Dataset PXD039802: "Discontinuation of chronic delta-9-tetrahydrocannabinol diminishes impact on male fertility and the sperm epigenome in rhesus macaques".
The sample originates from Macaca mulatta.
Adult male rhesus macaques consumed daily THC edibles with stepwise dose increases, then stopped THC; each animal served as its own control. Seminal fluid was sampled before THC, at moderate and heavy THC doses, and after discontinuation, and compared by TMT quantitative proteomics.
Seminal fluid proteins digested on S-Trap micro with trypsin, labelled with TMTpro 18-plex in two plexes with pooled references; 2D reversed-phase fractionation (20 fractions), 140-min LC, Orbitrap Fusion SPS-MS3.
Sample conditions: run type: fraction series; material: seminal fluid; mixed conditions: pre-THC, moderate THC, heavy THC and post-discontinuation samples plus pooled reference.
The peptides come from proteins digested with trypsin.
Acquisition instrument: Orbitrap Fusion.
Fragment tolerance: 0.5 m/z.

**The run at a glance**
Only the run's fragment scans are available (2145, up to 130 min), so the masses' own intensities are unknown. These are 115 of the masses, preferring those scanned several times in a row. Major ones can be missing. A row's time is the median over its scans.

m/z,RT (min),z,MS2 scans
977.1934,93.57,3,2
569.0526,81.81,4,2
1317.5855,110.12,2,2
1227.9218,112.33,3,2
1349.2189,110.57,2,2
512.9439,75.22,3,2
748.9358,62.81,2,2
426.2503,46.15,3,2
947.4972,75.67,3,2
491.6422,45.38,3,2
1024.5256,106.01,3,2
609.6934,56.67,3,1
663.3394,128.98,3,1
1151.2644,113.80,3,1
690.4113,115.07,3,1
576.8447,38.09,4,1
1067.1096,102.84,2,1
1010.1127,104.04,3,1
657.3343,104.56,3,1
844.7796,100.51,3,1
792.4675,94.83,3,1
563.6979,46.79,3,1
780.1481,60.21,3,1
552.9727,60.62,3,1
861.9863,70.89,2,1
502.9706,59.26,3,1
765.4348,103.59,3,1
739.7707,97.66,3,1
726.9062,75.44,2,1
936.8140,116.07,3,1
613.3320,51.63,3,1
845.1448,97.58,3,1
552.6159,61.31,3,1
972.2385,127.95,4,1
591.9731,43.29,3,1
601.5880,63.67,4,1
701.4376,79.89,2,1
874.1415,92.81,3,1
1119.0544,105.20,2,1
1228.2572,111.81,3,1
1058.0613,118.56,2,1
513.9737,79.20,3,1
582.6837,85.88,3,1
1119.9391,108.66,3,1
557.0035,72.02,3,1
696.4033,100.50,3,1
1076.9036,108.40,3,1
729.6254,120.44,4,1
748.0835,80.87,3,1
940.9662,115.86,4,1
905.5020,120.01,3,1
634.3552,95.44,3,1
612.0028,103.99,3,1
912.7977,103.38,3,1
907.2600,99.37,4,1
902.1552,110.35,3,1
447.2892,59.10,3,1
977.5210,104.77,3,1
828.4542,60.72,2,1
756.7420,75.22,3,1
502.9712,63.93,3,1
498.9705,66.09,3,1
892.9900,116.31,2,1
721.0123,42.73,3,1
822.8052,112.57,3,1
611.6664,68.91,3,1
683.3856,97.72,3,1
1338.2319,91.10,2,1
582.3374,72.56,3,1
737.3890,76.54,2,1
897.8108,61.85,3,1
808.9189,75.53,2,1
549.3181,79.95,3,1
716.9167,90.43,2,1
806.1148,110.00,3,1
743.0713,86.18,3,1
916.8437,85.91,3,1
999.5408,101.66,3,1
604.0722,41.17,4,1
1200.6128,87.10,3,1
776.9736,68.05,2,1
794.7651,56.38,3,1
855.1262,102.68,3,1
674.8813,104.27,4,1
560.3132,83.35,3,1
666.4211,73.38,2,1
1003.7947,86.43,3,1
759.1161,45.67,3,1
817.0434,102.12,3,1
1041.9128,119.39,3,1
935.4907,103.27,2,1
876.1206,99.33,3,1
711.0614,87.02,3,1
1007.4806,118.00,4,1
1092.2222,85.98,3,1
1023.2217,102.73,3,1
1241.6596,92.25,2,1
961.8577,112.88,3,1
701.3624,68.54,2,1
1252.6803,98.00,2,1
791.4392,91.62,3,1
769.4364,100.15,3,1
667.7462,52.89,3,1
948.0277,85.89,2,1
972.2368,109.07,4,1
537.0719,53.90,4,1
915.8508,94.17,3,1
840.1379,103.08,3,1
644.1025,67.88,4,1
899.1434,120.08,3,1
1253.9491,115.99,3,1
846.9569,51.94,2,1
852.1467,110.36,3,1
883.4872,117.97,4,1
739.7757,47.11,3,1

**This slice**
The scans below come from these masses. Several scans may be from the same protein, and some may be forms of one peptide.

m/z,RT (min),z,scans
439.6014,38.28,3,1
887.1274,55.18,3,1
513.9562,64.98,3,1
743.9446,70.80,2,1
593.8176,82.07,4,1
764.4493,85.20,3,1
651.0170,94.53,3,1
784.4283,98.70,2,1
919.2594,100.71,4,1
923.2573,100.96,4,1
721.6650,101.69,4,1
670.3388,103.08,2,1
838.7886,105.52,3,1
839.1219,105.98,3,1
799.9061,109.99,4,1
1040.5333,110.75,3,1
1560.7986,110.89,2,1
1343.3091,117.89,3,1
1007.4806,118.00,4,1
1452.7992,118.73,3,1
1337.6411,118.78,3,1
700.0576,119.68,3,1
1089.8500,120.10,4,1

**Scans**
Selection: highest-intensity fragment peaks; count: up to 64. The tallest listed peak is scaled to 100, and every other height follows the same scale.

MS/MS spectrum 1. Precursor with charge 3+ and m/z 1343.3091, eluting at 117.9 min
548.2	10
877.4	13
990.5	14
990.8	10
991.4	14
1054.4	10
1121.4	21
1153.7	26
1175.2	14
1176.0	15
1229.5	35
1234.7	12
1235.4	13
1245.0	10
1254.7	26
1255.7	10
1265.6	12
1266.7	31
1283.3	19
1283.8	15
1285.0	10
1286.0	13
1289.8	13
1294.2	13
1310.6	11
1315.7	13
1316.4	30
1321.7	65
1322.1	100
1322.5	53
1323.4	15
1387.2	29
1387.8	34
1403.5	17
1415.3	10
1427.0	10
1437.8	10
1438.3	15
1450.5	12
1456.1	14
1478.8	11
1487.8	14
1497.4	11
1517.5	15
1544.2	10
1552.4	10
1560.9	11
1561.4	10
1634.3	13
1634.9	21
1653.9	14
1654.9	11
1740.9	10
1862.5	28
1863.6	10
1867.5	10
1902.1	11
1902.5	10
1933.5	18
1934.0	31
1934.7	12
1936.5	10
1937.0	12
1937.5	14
Fragment ions: y4 at 548.2, y8 at 1054.4, y10 at 1254.7, y17^2+ at 1245.0, b5 at 877.4, b6 at 990.5, b8 at 1266.7, b15^2+ at 1265.6, b17^2+ at 1387.8, b19^2+ at 1487.8, b20^2+ at 1561.4, b21^2+ at 1634.9, b23^2+ at 1740.9, y18-18^2+ at 1316.4, b19-18^2+ at 1478.8, b20-18^2+ at 1552.4, b7 or y9 at 1153.7, y20^2+ or b18^2+ at 1438.3, y10 isotope at 1255.7
Possible identities:
1. [TMTpro]-SEENILYLLC[Carbamidomethyl]N[Deamidated]PWC[Carbamidomethyl]K[TMTpro]EDTVFM[Oxidation]PDEDER: toss-up
2. [TMTpro]-SEENILYLLC[Carbamidomethyl]NPWC[Carbamidomethyl]K[TMTpro]EDTVFM[Oxidation]PDEDER as its M+1 isotope: long shot
A deamidated peptide is hard to tell from a heavier isotope of the unmodified one.
From: Protein-glutamine gamma-glutamyltransferase 4 (TGM4, A0A5F8AHV0), if the peptide is right

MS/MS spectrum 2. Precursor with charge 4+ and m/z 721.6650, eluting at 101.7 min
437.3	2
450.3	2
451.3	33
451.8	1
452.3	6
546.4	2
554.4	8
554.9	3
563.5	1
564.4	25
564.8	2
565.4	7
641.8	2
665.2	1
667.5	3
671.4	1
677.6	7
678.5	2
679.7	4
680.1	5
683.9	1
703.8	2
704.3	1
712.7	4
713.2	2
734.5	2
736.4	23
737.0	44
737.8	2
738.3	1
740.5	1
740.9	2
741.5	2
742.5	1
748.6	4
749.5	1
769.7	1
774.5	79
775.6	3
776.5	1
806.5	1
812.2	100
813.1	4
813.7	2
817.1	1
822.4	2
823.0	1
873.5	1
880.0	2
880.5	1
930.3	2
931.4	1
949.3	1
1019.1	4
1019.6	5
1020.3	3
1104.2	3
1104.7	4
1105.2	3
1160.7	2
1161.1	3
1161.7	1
Fragment ions: y1 at 451.3, y2 at 564.4, y3 at 677.6, y4 at 748.6, b7^2+ at 667.5, b8^2+ at 740.9, b12^2+ at 1019.1, b14^2+ at 1104.2, y3 isotope at 678.5, y4 isotope at 749.5
Possible identities:
1. [TMTpro]-K[TMTpro]EAGIPEFYDYDVALIK[TMTpro]: near certain
From: Complement C2 (C2, F6YJW2)

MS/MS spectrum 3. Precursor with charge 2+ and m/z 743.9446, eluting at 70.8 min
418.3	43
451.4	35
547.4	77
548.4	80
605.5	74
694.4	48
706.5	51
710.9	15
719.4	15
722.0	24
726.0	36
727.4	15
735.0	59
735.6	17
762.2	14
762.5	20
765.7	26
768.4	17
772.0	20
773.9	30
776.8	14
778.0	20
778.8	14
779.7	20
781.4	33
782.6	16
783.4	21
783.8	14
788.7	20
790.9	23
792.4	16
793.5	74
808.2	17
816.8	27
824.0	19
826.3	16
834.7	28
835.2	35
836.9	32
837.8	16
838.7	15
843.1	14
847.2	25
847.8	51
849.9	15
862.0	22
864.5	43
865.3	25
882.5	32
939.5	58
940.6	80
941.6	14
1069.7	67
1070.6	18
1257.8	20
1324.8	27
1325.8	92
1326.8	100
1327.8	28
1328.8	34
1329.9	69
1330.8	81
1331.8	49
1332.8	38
Fragment ions: y1 at 451.4, y2 at 548.4, y3 at 605.5, y4 at 706.5, y5 at 793.5, y6 at 940.6, y7 at 1069.7, b1 at 418.3, b2 at 547.4, b3 at 694.4, b4 at 781.4, b5 at 882.5, b6 at 939.5, b5-18 at 864.5, prec-18^2+ at 735.0, b4 isotope at 782.6, b5-18 isotope at 865.3, y6 isotope at 941.6, y7 isotope at 1070.6
Possible identities:
1. [TMTpro]-LEFSTGPK[TMTpro]: near certain
From: Protein-glutamine gamma-glutamyltransferase 4 (TGM4, A0A5F8AHV0)

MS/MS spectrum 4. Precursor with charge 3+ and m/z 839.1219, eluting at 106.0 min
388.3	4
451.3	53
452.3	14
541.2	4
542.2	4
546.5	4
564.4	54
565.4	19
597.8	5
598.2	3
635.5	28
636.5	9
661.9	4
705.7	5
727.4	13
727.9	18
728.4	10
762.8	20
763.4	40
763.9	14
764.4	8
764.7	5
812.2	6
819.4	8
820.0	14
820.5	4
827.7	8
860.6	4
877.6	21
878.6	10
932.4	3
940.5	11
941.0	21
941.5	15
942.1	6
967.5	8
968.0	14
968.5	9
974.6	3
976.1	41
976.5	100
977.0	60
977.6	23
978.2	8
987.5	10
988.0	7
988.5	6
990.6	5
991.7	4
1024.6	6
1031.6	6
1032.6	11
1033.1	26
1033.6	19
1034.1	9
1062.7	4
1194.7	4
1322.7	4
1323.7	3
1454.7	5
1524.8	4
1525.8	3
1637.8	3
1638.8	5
Fragment ions: y1 at 451.3, y2 at 564.4, y3 at 635.5, y4 at 763.4, y5 at 877.6, y6 at 990.6, b7 at 1031.6, b8 at 1194.7, b8^2+ at 597.8, b9 at 1322.7, b9^2+ at 661.9, b10^2+ at 727.4, b11 at 1524.8, b11^2+ at 762.8, b12 at 1637.8, b12^2+ at 819.4, b14^2+ at 940.5, b15^2+ at 976.1, b16^2+ at 1032.6, y2-18 at 546.5, y5-17 at 860.6, y1 isotope at 452.3, y2 isotope at 565.4, y3 isotope at 636.5, y5 isotope at 878.6, b9 isotope at 1323.7, b11 isotope at 1525.8
Possible identities:
1. [TMTpro]-GQSPEDIYQMALNQALK[TMTpro] as its M+1 isotope: toss-up
2. [TMTpro]-GQSPEDIYQMALN[Deamidated]QALK[TMTpro]: long shot
3. [TMTpro]-GQSPEDIYQMALNQ[Deamidated]ALK[TMTpro]: long shot
4. [TMTpro]-GQSPEDIYQ[Deamidated]MALNQALK[TMTpro]: long shot
From: Amine oxidase (IL4I1, F6PJF4)

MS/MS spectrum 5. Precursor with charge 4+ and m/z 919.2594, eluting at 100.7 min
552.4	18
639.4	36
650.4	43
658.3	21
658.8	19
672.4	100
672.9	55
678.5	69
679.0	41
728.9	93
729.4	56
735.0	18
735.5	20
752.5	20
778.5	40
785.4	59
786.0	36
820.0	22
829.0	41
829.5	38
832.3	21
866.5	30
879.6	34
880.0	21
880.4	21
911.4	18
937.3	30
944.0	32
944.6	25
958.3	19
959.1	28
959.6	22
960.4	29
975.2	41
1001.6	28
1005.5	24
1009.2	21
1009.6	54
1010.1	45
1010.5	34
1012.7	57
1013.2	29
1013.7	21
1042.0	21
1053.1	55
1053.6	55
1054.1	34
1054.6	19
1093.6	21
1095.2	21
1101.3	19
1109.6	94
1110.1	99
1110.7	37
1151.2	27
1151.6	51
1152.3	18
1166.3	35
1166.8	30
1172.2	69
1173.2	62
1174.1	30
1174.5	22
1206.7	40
Fragment ions: y2 at 552.4, y3 at 639.4, y4 at 752.5, y5 at 866.5, y8^2+ at 735.0, y12^2+ at 944.0, y14^2+ at 1053.1, y15^2+ at 1109.6, y16^2+ at 1166.3, b3 at 650.4, b7 at 1093.6, b8 at 1206.7, b9^2+ at 672.4, b10^2+ at 728.9, b11^2+ at 785.4, b14^2+ at 959.1, b18-18^2+ at 1151.2, b12^2+ or y10^2+ at 829.0, y13^2+ or b15^2+ at 1009.6
Possible identities:
1. [TMTpro]-MVN[Deamidated]GQEELHIISMETTSIGK[TMTpro]NISTK[TMTpro]: very likely
From: Protein-glutamine gamma-glutamyltransferase 4 (TGM4, A0A5F8AHV0)

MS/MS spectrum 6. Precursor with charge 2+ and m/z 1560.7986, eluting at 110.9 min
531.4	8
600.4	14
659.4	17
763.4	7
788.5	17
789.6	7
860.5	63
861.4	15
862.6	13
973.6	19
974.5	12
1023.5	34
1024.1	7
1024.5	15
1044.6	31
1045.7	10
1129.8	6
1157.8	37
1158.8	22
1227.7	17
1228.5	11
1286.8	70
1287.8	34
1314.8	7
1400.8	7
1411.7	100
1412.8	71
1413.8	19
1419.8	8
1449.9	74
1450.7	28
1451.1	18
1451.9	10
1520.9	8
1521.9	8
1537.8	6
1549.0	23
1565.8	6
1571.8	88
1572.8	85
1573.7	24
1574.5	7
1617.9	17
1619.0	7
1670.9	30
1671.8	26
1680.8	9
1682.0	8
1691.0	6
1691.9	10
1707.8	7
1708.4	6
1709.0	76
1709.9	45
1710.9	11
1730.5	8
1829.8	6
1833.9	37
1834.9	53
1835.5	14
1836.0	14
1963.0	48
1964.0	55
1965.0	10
Fragment ions: y5 at 600.4, y6 at 763.4, y7 at 860.5, y8 at 1023.5, y10 at 1227.7, y11 at 1314.8, y12 at 1411.7, y13 at 1571.8, y14 at 1670.9, y15 at 1833.9, y16 at 1963.0, b2 at 531.4, b3 at 659.4, b4 at 788.5, b6 at 973.6, b7 at 1044.6, b8 at 1157.8, b9 at 1286.8, b10 at 1449.9, b11 at 1549.0, b12 at 1709.0, b12-18 at 1691.0, b12-17 at 1691.9, a8 at 1129.8, a11 at 1520.9, b4 isotope at 789.6, y7 isotope at 861.4, b6 isotope at 974.5, b7 isotope at 1045.7, b8 isotope at 1158.8, y10 isotope at 1228.5, b9 isotope at 1287.8, y12 isotope at 1412.8, b10 isotope at 1450.7, y13 isotope at 1572.8, y14 isotope at 1671.8, b12 isotope at 1709.9, y16 isotope at 1964.0
Possible identities:
1. [TMTpro]-LLQEGQALEYVC[Carbamidomethyl]PSGFYPYPVQTR as its M+1 isotope: near certain
From: Complement C2 (C2, F6YJW2)

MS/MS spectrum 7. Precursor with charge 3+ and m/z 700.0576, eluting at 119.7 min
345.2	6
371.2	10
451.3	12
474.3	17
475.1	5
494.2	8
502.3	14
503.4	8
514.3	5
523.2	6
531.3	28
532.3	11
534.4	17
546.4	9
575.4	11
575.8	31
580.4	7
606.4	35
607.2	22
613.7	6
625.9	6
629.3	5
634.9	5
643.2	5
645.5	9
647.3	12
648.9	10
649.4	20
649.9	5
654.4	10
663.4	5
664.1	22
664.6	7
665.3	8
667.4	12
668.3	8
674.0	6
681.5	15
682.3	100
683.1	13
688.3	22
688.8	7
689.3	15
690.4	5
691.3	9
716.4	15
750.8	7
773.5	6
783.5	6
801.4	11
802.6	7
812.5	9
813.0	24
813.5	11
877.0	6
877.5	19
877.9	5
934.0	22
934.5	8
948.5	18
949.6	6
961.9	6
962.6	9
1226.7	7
Fragment ions: y3 at 345.2, y4 at 474.3, y6 at 688.3, y7 at 801.4, y8 at 948.5, y10 at 1226.7, y10^2+ at 613.7, y11^2+ at 663.4, b2 at 546.4, b3 at 645.5, b4 at 716.4, b5 at 773.5, b8^2+ at 575.8, b9^2+ at 649.4, b12^2+ at 813.0, b13^2+ at 877.5, b14^2+ at 934.0, b15^2+ at 962.6, y7-18 at 783.5, y11-18^2+ at 654.4, y4 isotope at 475.1, y7 isotope at 802.6, y8 isotope at 949.6
Possible identities:
1. [TMTpro]-QIVAGVN[Deamidated]YFLDVELGR: very likely
From: Cystatin-C (CST3, O19092)

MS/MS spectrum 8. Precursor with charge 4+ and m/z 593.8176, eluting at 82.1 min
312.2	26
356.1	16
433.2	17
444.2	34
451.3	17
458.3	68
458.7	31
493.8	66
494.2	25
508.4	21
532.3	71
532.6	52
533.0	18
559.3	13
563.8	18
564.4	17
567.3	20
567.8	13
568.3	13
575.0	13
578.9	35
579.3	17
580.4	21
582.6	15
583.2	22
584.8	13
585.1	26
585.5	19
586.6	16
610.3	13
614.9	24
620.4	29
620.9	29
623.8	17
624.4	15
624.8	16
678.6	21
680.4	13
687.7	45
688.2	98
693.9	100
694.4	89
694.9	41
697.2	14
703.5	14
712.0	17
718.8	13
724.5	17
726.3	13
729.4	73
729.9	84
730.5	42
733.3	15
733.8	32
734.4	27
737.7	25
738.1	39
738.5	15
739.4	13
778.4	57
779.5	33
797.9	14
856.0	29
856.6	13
Fragment ions: y2 at 312.2, y5 at 726.3, y9^2+ at 563.8, y10^2+ at 620.4, y11^2+ at 693.9, y12^2+ at 729.4, y13^2+ at 797.9, b1 at 433.2, b2 at 532.3, b4 at 778.4, b5^2+ at 458.3, b6^2+ at 493.8, b7^2+ at 567.3, b8^2+ at 623.8, b9^2+ at 680.4, b4 isotope at 779.5
Possible identities:
1. [TMTpro]-QVMDHAFLLLSSEREHR: near certain
From: Protein-glutamine gamma-glutamyltransferase 4 (TGM4, A0A5F8AHV0)

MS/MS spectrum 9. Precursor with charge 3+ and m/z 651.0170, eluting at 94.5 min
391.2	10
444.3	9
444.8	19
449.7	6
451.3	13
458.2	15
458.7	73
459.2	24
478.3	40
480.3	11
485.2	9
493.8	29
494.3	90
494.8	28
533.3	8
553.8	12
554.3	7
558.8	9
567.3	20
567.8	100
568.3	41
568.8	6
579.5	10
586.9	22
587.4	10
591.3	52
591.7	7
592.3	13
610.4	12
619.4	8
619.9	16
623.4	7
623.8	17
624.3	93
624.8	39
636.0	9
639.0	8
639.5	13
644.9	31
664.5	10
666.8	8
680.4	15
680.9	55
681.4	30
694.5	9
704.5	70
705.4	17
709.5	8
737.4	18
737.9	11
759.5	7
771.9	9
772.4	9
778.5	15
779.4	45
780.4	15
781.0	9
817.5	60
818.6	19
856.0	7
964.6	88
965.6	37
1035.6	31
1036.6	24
Relative to scan 8, the neutral mass is about 421.21 Da lighter. The peaks in common include that scan's b5^2+, b6^2+, b7^2+, b8^2+ and b9^2+. Moved by the same mass, divided by the ion's charge: that scan's y13^2+ to 586.9 (y10^2+ here).
Fragment ions: y3 at 391.2, y4 at 478.3, y5 at 591.3, y6 at 704.5, y7 at 817.5, y8 at 964.6, y9 at 1035.6, y10^2+ at 586.9, y13^2+ at 759.5, b2 at 533.3, b3 at 664.5, b4 at 779.4, b5^2+ at 458.7, b6^2+ at 494.3, b7^2+ at 567.8, b8^2+ at 624.3, b9^2+ at 680.9, b10^2+ at 737.4, b11^2+ at 781.0, b7-18^2+ at 558.8, b11-18^2+ at 771.9, y6 isotope at 705.4, b4 isotope at 780.4, y7 isotope at 818.6, y8 isotope at 965.6, y9 isotope at 1036.6
Possible identities:
1. [TMTpro]-Q[Deamidated]VMDHAFLLLSSER: near certain
From: Protein-glutamine gamma-glutamyltransferase 4 (TGM4, A0A5F8AHV0)

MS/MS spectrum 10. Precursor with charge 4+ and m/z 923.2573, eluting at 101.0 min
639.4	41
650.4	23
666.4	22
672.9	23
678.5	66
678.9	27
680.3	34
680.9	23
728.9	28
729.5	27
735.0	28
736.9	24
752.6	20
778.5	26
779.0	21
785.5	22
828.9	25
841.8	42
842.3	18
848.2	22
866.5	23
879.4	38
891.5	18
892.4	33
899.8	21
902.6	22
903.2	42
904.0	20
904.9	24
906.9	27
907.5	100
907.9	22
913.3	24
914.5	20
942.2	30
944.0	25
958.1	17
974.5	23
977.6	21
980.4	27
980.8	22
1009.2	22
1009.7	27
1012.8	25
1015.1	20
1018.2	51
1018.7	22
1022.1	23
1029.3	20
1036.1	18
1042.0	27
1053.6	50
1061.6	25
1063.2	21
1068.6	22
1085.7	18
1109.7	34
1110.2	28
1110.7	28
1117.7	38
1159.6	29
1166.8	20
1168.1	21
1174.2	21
Relative to scan 5, this peptide measures about 15.99 Da heavier. The peaks in common include that scan's y3, y4, y5, y12^2+ and y14^2+. Shifted by that mass, divided by the ion's charge: scan 5's b3 to 666.4, b9^2+ to 680.3.
Fragment ions: y3 at 639.4, y4 at 752.6, y5 at 866.5, y7^2+ at 678.5, y12^2+ at 944.0, y13^2+ at 1009.7, y14^2+ at 1053.6, b3 at 666.4, b9^2+ at 680.3, b13^2+ at 902.6, b18^2+ at 1168.1, y15^2+ or b7 at 1109.7
Possible identities:
1. [TMTpro]-M[Oxidation]VN[Deamidated]GQEELHIISMETTSIGK[TMTpro]NISTK[TMTpro]: likely
2. [TMTpro]-MVN[Deamidated]GQEELHIISM[Oxidation]ETTSIGK[TMTpro]NISTK[TMTpro]: long shot
Too few site-determining ions to place the modification firmly.
From: Protein-glutamine gamma-glutamyltransferase 4 (TGM4, A0A5F8AHV0)

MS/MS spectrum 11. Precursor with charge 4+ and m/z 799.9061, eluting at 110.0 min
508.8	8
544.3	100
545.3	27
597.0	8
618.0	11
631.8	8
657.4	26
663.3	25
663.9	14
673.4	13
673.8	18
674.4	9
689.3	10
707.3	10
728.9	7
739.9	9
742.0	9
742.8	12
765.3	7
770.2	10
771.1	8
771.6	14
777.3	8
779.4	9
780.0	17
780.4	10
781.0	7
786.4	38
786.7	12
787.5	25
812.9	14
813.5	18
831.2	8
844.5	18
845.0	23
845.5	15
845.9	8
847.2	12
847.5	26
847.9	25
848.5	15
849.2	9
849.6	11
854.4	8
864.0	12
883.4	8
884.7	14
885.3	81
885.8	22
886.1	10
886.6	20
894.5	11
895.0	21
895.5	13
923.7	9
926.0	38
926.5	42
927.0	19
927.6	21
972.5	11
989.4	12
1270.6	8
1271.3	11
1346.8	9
Fragment ions: y5 at 544.3, y6 at 657.4, y7 at 786.4, y8 at 885.3, y9 at 972.5, y12^2+ at 673.8, b4 at 765.3, b12^2+ at 845.0, b13^2+ at 926.5, b19^2+ at 1270.6, y15-18^2+ at 883.4, y5 isotope at 545.3
Possible identities:
1. [TMTpro]-EIM[Oxidation]ASEVFVSFQYPEFSVELPNTGR: very likely
From: Protein-glutamine gamma-glutamyltransferase 4 (TGM4, A0A5F8AHV0)

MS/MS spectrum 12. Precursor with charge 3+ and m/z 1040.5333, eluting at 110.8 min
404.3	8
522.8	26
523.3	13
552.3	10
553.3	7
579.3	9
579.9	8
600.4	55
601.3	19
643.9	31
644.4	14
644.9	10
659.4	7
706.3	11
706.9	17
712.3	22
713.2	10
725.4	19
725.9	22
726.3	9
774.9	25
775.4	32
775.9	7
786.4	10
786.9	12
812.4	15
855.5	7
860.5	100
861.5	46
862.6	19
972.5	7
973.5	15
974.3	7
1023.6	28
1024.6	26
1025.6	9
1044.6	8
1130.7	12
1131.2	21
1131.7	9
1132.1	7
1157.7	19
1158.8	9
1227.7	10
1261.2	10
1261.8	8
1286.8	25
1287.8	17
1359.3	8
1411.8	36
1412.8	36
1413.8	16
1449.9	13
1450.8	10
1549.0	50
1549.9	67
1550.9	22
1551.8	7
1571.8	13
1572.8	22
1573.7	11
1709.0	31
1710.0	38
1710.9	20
Fragment ions: y3 at 404.3, y5 at 600.4, y7 at 860.5, y8 at 1023.6, y10 at 1227.7, y12 at 1411.8, y12^2+ at 706.3, y13 at 1571.8, y13^2+ at 786.4, b3 at 659.4, b7 at 1044.6, b8 at 1157.7, b9 at 1286.8, b9^2+ at 643.9, b10 at 1449.9, b11 at 1549.0, b12 at 1709.0, b17^2+ at 1130.7, y5 isotope at 601.3, y7 isotope at 861.5, b8 isotope at 1158.8, b9 isotope at 1287.8, y12 isotope at 1412.8, b10 isotope at 1450.8, b12 isotope at 1710.0
Possible identities:
1. [TMTpro]-LLQEGQALEYVC[Carbamidomethyl]PSGFYPYPVQTR: near certain
From: Complement C2 (C2, F6YJW2)

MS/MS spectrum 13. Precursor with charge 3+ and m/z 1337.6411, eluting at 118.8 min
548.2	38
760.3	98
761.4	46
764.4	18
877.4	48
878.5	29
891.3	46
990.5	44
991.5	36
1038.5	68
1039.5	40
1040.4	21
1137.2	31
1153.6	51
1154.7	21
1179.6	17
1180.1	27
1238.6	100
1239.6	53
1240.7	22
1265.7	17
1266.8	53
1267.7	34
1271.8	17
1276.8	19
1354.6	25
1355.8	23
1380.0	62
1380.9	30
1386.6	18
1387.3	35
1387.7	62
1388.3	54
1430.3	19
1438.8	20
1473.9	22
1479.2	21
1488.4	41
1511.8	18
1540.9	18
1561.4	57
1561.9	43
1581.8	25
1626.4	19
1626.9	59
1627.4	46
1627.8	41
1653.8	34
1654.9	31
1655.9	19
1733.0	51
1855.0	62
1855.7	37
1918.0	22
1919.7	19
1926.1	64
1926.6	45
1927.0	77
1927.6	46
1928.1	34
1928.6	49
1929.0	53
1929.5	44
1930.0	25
Fragment ions: y4 at 548.2, y6 at 760.3, y7 at 891.3, y8 at 1038.5, y10 at 1238.6, y16^2+ at 1179.6, b4 at 764.4, b5 at 877.4, b6 at 990.5, b7 at 1153.6, b8 at 1266.8, b11 at 1653.8, b15^2+ at 1265.7, b17^2+ at 1387.3, b21^2+ at 1626.4, y6 isotope at 761.4, b5 isotope at 878.5, y8 isotope at 1039.5, b7 isotope at 1154.7, y10 isotope at 1239.6, b8 isotope at 1267.7, b11 isotope at 1654.9
Possible identities:
1. [TMTpro]-SEENILYLLC[Carbamidomethyl]NPWC[Carbamidomethyl]K[TMTpro]EDTVFMPDEDER: near certain
From: Protein-glutamine gamma-glutamyltransferase 4 (TGM4, A0A5F8AHV0)

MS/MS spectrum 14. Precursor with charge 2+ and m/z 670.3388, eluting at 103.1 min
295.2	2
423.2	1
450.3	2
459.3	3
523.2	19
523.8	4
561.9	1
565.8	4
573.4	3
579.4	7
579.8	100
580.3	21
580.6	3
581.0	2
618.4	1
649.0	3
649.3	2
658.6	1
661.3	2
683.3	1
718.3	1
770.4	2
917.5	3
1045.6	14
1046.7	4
Fragment ions: y2 at 295.2, y3 at 423.2, b2 at 523.2, b4 at 770.4, b5 at 917.5, b6 at 1045.6, prec-18^2+ at 661.3, b6 isotope at 1046.7
Possible identities:
1. [TMTpro]-AFC[Carbamidomethyl]SFQIY: near certain
From: Cystatin-C (CST3, O19092)

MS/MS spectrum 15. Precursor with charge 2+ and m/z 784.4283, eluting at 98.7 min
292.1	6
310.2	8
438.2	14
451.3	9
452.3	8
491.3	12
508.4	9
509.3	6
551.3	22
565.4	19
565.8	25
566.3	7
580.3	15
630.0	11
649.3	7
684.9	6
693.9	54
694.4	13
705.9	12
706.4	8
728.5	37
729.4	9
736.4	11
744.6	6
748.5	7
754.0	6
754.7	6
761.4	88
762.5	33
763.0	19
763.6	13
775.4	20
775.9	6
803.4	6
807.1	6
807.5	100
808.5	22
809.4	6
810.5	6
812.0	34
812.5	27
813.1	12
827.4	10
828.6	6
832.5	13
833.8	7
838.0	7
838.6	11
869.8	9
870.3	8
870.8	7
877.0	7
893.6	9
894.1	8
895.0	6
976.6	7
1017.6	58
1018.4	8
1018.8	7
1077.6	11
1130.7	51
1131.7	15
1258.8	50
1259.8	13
Fragment ions: y2 at 310.2, y3 at 438.2, y4 at 551.3, y6 at 761.4, y7 at 832.5, y9 at 976.6, y10 at 1077.6, b1 at 491.3, b3 at 649.3, b4 at 736.4, b5 at 807.5, b7 at 1017.6, b8 at 1130.7, b9 at 1258.8, y2-18 at 292.1, prec-18^2+ at 775.4, y6 isotope at 762.5, b5 isotope at 808.5, b8 isotope at 1131.7, b9 isotope at 1259.8
Possible identities:
1. [TMTpro]-WTGSAPILQQY: near certain
From: Protein-glutamine gamma-glutamyltransferase 4 (TGM4, A0A5F8AHV0)

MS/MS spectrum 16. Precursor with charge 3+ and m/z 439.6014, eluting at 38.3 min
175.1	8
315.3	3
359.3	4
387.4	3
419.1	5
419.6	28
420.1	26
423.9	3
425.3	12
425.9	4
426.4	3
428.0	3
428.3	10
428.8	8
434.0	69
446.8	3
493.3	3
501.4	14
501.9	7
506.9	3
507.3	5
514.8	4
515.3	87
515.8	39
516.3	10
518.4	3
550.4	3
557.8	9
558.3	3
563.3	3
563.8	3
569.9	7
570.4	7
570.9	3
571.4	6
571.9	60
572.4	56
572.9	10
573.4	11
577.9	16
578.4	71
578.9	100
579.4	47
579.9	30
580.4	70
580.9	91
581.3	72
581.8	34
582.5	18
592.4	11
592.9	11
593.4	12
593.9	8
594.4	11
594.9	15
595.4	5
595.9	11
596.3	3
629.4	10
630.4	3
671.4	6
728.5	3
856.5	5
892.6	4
Fragment ions: y1 at 175.1, y3 at 425.3, y4 at 572.4, y5 at 671.4, y7 at 856.5, y7^2+ at 428.8, b2 at 518.4, b5 at 892.6, b5^2+ at 446.8, b6^2+ at 515.3, b7^2+ at 571.9, b2-17 at 501.4, b3-17 at 629.4, prec-18^3+ at 434.0, b3-17 isotope at 630.4
Possible identities:
1. [TMTpro]-RGQVFHLR: near certain
From: Protein-glutamine gamma-glutamyltransferase 4 (TGM4, A0A5F8AHV0)

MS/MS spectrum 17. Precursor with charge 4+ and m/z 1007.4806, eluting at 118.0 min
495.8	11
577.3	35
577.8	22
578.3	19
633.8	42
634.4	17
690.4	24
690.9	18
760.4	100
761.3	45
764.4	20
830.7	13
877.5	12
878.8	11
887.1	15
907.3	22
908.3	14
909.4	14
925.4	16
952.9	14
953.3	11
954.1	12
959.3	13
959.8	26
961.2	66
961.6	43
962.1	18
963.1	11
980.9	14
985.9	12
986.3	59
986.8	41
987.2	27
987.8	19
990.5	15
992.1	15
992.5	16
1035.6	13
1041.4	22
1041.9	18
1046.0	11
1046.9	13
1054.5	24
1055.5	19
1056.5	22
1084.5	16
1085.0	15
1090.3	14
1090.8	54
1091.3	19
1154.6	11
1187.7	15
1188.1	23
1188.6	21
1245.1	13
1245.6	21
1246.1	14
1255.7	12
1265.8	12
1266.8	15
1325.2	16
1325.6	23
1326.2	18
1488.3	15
Compared with scan 13, this peptide measures about 15.99 Da heavier. Recurring here: scan 13's b4, b5, b6, b8 and y6. Moved by the same mass, divided by the ion's charge: that scan's y7 to 907.3, y8 to 1054.5, y16^2+ to 1187.7.
Fragment ions: y6 at 760.4, y7 at 907.3, y8 at 1054.5, y14^2+ at 1046.0, y16^2+ at 1187.7, b4 at 764.4, b5 at 877.5, b6 at 990.5, b8 at 1266.8, b8^2+ at 633.8, y9^2+ or b7^2+ at 577.3, y6 isotope at 761.3, y7 isotope at 908.3, y8 isotope at 1055.5
Possible identities:
1. [TMTpro]-SEENILYLLC[Carbamidomethyl]NPWC[Carbamidomethyl]K[TMTpro]EDTVFM[Oxidation]PDEDER: very likely
From: Protein-glutamine gamma-glutamyltransferase 4 (TGM4, A0A5F8AHV0)

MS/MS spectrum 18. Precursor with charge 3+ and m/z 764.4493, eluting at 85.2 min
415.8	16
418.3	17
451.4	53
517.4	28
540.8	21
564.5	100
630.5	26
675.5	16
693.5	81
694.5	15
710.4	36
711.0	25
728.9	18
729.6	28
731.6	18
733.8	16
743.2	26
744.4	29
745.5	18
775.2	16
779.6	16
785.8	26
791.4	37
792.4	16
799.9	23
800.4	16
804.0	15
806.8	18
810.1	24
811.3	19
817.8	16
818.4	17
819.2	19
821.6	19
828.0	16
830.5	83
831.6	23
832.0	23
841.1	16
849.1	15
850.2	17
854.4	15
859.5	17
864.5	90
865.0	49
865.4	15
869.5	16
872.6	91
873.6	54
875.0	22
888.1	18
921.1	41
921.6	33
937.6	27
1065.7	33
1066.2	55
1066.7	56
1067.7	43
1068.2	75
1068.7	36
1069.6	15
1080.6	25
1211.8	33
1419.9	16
Fragment ions: y1 at 451.4, y2 at 564.5, y3 at 693.5, y4 at 830.5, y4^2+ at 415.8, y6 at 1080.6, y6^2+ at 540.8, y9 at 1419.9, y9^2+ at 710.4, y12^2+ at 888.1, y13^2+ at 937.6, b1 at 418.3, b2 at 517.4, b3 at 630.5, b4 at 744.4, b5 at 872.6, b8 at 1211.8, b10^2+ at 731.6, b11^2+ at 799.9, b12^2+ at 864.5, b13^2+ at 921.1, y3-18 at 675.5, y3 isotope at 694.5, b4 isotope at 745.5, b5 isotope at 873.6
Possible identities:
1. [TMTpro]-LVLNQPLQ[Deamidated]SYHELK[TMTpro]: very likely
From: Protein-glutamine gamma-glutamyltransferase 4 (TGM4, A0A5F8AHV0)

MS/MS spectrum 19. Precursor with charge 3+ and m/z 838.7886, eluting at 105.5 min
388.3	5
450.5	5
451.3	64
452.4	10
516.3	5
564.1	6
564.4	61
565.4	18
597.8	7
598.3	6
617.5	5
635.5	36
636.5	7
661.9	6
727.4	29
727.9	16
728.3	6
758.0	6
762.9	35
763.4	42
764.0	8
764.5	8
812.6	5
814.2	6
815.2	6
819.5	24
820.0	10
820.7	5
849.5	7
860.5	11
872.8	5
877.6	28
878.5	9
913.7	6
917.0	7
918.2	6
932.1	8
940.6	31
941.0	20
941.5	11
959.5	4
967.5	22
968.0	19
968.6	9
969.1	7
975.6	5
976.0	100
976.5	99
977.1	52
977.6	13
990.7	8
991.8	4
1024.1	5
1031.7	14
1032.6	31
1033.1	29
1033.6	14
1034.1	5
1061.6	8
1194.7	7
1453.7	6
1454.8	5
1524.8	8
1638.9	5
Fragment ions: y1 at 451.3, y2 at 564.4, y3 at 635.5, y4 at 763.4, y5 at 877.6, y6 at 990.7, y7 at 1061.6, b7 at 1031.7, b8 at 1194.7, b8^2+ at 597.8, b9^2+ at 661.9, b10 at 1453.7, b10^2+ at 727.4, b11 at 1524.8, b11^2+ at 762.9, b12^2+ at 819.5, b14^2+ at 940.6, b15^2+ at 976.0, b16^2+ at 1032.6, y3-18 at 617.5, y5-17 at 860.5, y1 isotope at 452.4, y2 isotope at 565.4, y3 isotope at 636.5, y5 isotope at 878.5, y6 isotope at 991.8, b10 isotope at 1454.8
Possible identities:
1. [TMTpro]-GQSPEDIYQMALNQALK[TMTpro]: near certain
From: Amine oxidase (IL4I1, F6PJF4)

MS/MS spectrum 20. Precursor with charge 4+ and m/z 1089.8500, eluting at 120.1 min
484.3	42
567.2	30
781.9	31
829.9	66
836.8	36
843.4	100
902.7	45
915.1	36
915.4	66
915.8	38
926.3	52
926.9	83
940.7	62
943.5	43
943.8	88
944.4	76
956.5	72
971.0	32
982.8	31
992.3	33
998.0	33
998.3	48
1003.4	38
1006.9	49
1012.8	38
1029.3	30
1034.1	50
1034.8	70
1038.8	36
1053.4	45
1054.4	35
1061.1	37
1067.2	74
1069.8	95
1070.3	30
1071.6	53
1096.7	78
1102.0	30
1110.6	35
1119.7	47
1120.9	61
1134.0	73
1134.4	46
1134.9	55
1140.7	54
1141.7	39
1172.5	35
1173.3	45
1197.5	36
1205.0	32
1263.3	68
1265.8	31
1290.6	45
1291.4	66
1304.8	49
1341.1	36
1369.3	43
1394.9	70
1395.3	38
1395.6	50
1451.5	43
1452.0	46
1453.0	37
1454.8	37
Fragment ions: y4 at 484.3, y7 at 843.4, y8 at 956.5, y9 at 1069.8, y10 at 1140.7, y13 at 1454.8, y20^2+ at 1290.6, y21^2+ at 1341.1, b20^2+ at 1394.9, b21^2+ at 1451.5, y10 isotope at 1141.7
Possible identities:
1. [TMTpro]-TSQIQGQVSEVTLTLDSK[TMTpro]TYINSLAILDDEPVIR as its M+1 isotope: long shot
2. [TMTpro]-TSQIQGQVSEVTLTLDSK[TMTpro]TYIN[Deamidated]SLAILDDEPVIR: long shot
3. [TMTpro]-TSQIQGQ[Deamidated]VSEVTLTLDSK[TMTpro]TYINSLAILDDEPVIR: long shot
4. [TMTpro]-TSQIQ[Deamidated]GQVSEVTLTLDSK[TMTpro]TYINSLAILDDEPVIR: long shot
From: Protein-glutamine gamma-glutamyltransferase 4 (TGM4, A0A5F8AHV0), if the peptide is right

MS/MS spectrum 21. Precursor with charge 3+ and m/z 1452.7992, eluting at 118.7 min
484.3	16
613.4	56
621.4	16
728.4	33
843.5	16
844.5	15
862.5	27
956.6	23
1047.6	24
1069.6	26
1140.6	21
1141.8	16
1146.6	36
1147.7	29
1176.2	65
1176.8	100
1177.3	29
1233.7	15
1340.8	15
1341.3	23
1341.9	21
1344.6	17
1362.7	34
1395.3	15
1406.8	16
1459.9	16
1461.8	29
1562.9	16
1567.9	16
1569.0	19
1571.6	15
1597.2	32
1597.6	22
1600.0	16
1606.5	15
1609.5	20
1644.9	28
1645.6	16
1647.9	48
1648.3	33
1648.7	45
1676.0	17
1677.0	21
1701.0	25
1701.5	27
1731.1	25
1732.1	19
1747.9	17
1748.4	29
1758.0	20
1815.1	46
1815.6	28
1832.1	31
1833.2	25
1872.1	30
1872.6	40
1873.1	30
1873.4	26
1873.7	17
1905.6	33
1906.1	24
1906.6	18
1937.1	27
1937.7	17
Fragment ions: y4 at 484.3, y5 at 613.4, y6 at 728.4, y7 at 843.5, y8 at 956.6, y9 at 1069.6, y10 at 1140.6, y12 at 1340.8, y18^2+ at 1176.8, y21^2+ at 1341.3, y29^2+ at 1747.9, b3 at 621.4, b5 at 862.5, b7 at 1047.6, b8 at 1146.6, b9 at 1233.7, b10 at 1362.7, b11 at 1461.8, b12 at 1562.9, b13 at 1676.0, b26^2+ at 1701.0, b28^2+ at 1815.1, b29^2+ at 1872.6, b30^2+ at 1937.1, b24-18^2+ at 1600.0, y10 isotope at 1141.8, b8 isotope at 1147.7, b13 isotope at 1677.0
Possible identities:
1. [TMTpro]-TSQIQGQVSEVTLTLDSK[TMTpro]TYIN[Deamidated]SLAILDDEPVIR: toss-up
From: Protein-glutamine gamma-glutamyltransferase 4 (TGM4, A0A5F8AHV0), if the peptide is right

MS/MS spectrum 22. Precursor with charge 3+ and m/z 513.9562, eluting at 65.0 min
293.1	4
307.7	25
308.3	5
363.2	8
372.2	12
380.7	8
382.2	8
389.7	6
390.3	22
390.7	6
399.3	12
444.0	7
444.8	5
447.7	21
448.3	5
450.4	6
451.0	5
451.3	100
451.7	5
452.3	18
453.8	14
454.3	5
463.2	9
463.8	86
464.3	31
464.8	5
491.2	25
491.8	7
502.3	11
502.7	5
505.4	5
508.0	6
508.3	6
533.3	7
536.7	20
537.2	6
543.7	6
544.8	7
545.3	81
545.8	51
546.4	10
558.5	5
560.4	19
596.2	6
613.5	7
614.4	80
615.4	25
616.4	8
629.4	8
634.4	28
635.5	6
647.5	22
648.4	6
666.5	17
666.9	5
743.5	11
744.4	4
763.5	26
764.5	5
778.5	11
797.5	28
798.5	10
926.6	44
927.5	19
Fragment ions: y1 at 451.3, y2 at 614.4, y2^2+ at 307.7, y3 at 743.5, y3^2+ at 372.2, y4^2+ at 453.8, b2 at 533.3, b3 at 634.4, b4 at 797.5, b4^2+ at 399.3, b5 at 926.6, b5^2+ at 463.8, b6^2+ at 545.3, b4-18^2+ at 390.3, a2 at 505.4, y2 isotope at 615.4, b3 isotope at 635.5, y3 isotope at 744.4, b4 isotope at 798.5, b5 isotope at 927.5
Possible identities:
1. [TMTpro]-DITYEYK[TMTpro]: near certain
From: Protein-glutamine gamma-glutamyltransferase 4 (TGM4, A0A5F8AHV0)

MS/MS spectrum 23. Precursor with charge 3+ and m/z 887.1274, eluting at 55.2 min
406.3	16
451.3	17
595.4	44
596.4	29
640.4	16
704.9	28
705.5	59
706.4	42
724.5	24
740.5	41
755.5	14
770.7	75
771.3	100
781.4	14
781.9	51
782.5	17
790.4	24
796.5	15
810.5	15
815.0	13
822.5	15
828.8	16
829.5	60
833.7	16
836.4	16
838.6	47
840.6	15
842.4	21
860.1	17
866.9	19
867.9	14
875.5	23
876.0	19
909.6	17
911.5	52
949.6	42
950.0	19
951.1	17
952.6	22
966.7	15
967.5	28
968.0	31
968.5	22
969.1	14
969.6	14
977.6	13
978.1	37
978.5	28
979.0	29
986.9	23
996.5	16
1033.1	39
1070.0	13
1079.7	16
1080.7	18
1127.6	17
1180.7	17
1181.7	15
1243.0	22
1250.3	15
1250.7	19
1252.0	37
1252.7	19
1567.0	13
Fragment ions: y1 at 451.3, y3 at 595.4, y4 at 724.5, y5 at 838.6, y7 at 1079.7, y8 at 1180.7, y13^2+ at 909.6, y14^2+ at 978.1, y17^2+ at 1127.6, b1 at 406.3, b4 at 705.5, b5 at 842.4, b9^2+ at 704.9, b10^2+ at 740.5, b13^2+ at 911.5, b15^2+ at 1033.1, y6-17 at 949.6, b11-18^2+ at 781.9, y8 isotope at 1181.7
Possible identities:
1. [TMTpro]-TPSDHHNWQ[Deamidated]ATLQNESGK[TMTpro]: toss-up
2. [TMTpro]-TPSDHHN[Deamidated]WQATLQNESGK[TMTpro]: long shot
3. [TMTpro]-TPSDHHNWQATLQ[Deamidated]NESGK[TMTpro]: long shot
Too few site-determining ions to place the modification firmly.
From: Protein-glutamine gamma-glutamyltransferase 4 (TGM4, A0A5F8AHV0)

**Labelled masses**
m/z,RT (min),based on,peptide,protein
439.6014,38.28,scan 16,[TMTpro]-RGQVFHLR,TGM4
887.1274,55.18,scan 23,[TMTpro]-TPSDHHNWQ[Deamidated]ATLQNESGK[TMTpro] (site uncertain),TGM4
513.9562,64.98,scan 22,[TMTpro]-DITYEYK[TMTpro],TGM4
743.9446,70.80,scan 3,[TMTpro]-LEFSTGPK[TMTpro],TGM4
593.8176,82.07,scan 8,[TMTpro]-QVMDHAFLLLSSEREHR,TGM4
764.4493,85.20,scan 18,[TMTpro]-LVLNQPLQ[Deamidated]SYHELK[TMTpro],TGM4
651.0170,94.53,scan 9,[TMTpro]-Q[Deamidated]VMDHAFLLLSSER,TGM4
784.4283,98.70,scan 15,[TMTpro]-WTGSAPILQQY,TGM4
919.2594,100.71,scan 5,[TMTpro]-MVN[Deamidated]GQEELHIISMETTSIGK[TMTpro]NISTK[TMTpro],TGM4
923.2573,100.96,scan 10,[TMTpro]-M[Oxidation]VN[Deamidated]GQEELHIISMETTSIGK[TMTpro]NISTK[TMTpro] (site uncertain),TGM4
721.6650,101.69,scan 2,[TMTpro]-K[TMTpro]EAGIPEFYDYDVALIK[TMTpro],Complement C2 (F6YJW2)
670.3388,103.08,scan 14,[TMTpro]-AFC[Carbamidomethyl]SFQIY,CST3
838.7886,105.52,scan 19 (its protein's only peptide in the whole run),[TMTpro]-GQSPEDIYQMALNQALK[TMTpro],IL4I1 (rests on one peptide)
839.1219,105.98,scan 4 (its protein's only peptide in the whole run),[TMTpro]-GQSPEDIYQMALNQALK[TMTpro] as its M+1 isotope (modification uncertain),IL4I1 (rests on one peptide)
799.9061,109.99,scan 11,[TMTpro]-EIM[Oxidation]ASEVFVSFQYPEFSVELPNTGR,TGM4
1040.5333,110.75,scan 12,[TMTpro]-LLQEGQALEYVC[Carbamidomethyl]PSGFYPYPVQTR,Complement C2 (F6YJW2)
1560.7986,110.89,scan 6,[TMTpro]-LLQEGQALEYVC[Carbamidomethyl]PSGFYPYPVQTR as its M+1 isotope,Complement C2 (F6YJW2)
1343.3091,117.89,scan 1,[TMTpro]-SEENILYLLC[Carbamidomethyl]N[Deamidated]PWC[Carbamidomethyl]K[TMTpro]EDTVFM[Oxidation]PDEDER (only a guess),"TGM4, if the peptide is right"
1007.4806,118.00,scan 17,[TMTpro]-SEENILYLLC[Carbamidomethyl]NPWC[Carbamidomethyl]K[TMTpro]EDTVFM[Oxidation]PDEDER,TGM4
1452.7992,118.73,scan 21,[TMTpro]-TSQIQGQVSEVTLTLDSK[TMTpro]TYIN[Deamidated]SLAILDDEPVIR (only a guess),"TGM4, if the peptide is right"
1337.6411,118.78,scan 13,[TMTpro]-SEENILYLLC[Carbamidomethyl]NPWC[Carbamidomethyl]K[TMTpro]EDTVFMPDEDER,TGM4
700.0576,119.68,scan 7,[TMTpro]-QIVAGVN[Deamidated]YFLDVELGR,CST3
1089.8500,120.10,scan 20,[TMTpro]-TSQIQGQVSEVTLTLDSK[TMTpro]TYINSLAILDDEPVIR as its M+1 isotope (only a guess),"TGM4, if the peptide is right"

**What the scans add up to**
- Scans 2, 6 and 12: 2 peptides of Complement C2 (C2, F6YJW2). These scans cover residues 553-576 and 1066-1082 of its 1265 residues.
- Scans 3, 5, 8, 9, 10, 11, 13, 15, 16, 17, 18, 22 and 23: 11 peptides of Protein-glutamine gamma-glutamyltransferase 4 (TGM4, A0A5F8AHV0). These scans cover residues 38-67, 82-99, 129-155, 246-256, 400-424, 433-439, 449-465 and 574-598 of its 684 residues. Scans 1, 20 and 21 may belong here too.
- Scans 7 and 14: 2 peptides of Cystatin-C (CST3, O19092). These scans cover residues 81-96 and 121-128 of its 146 residues.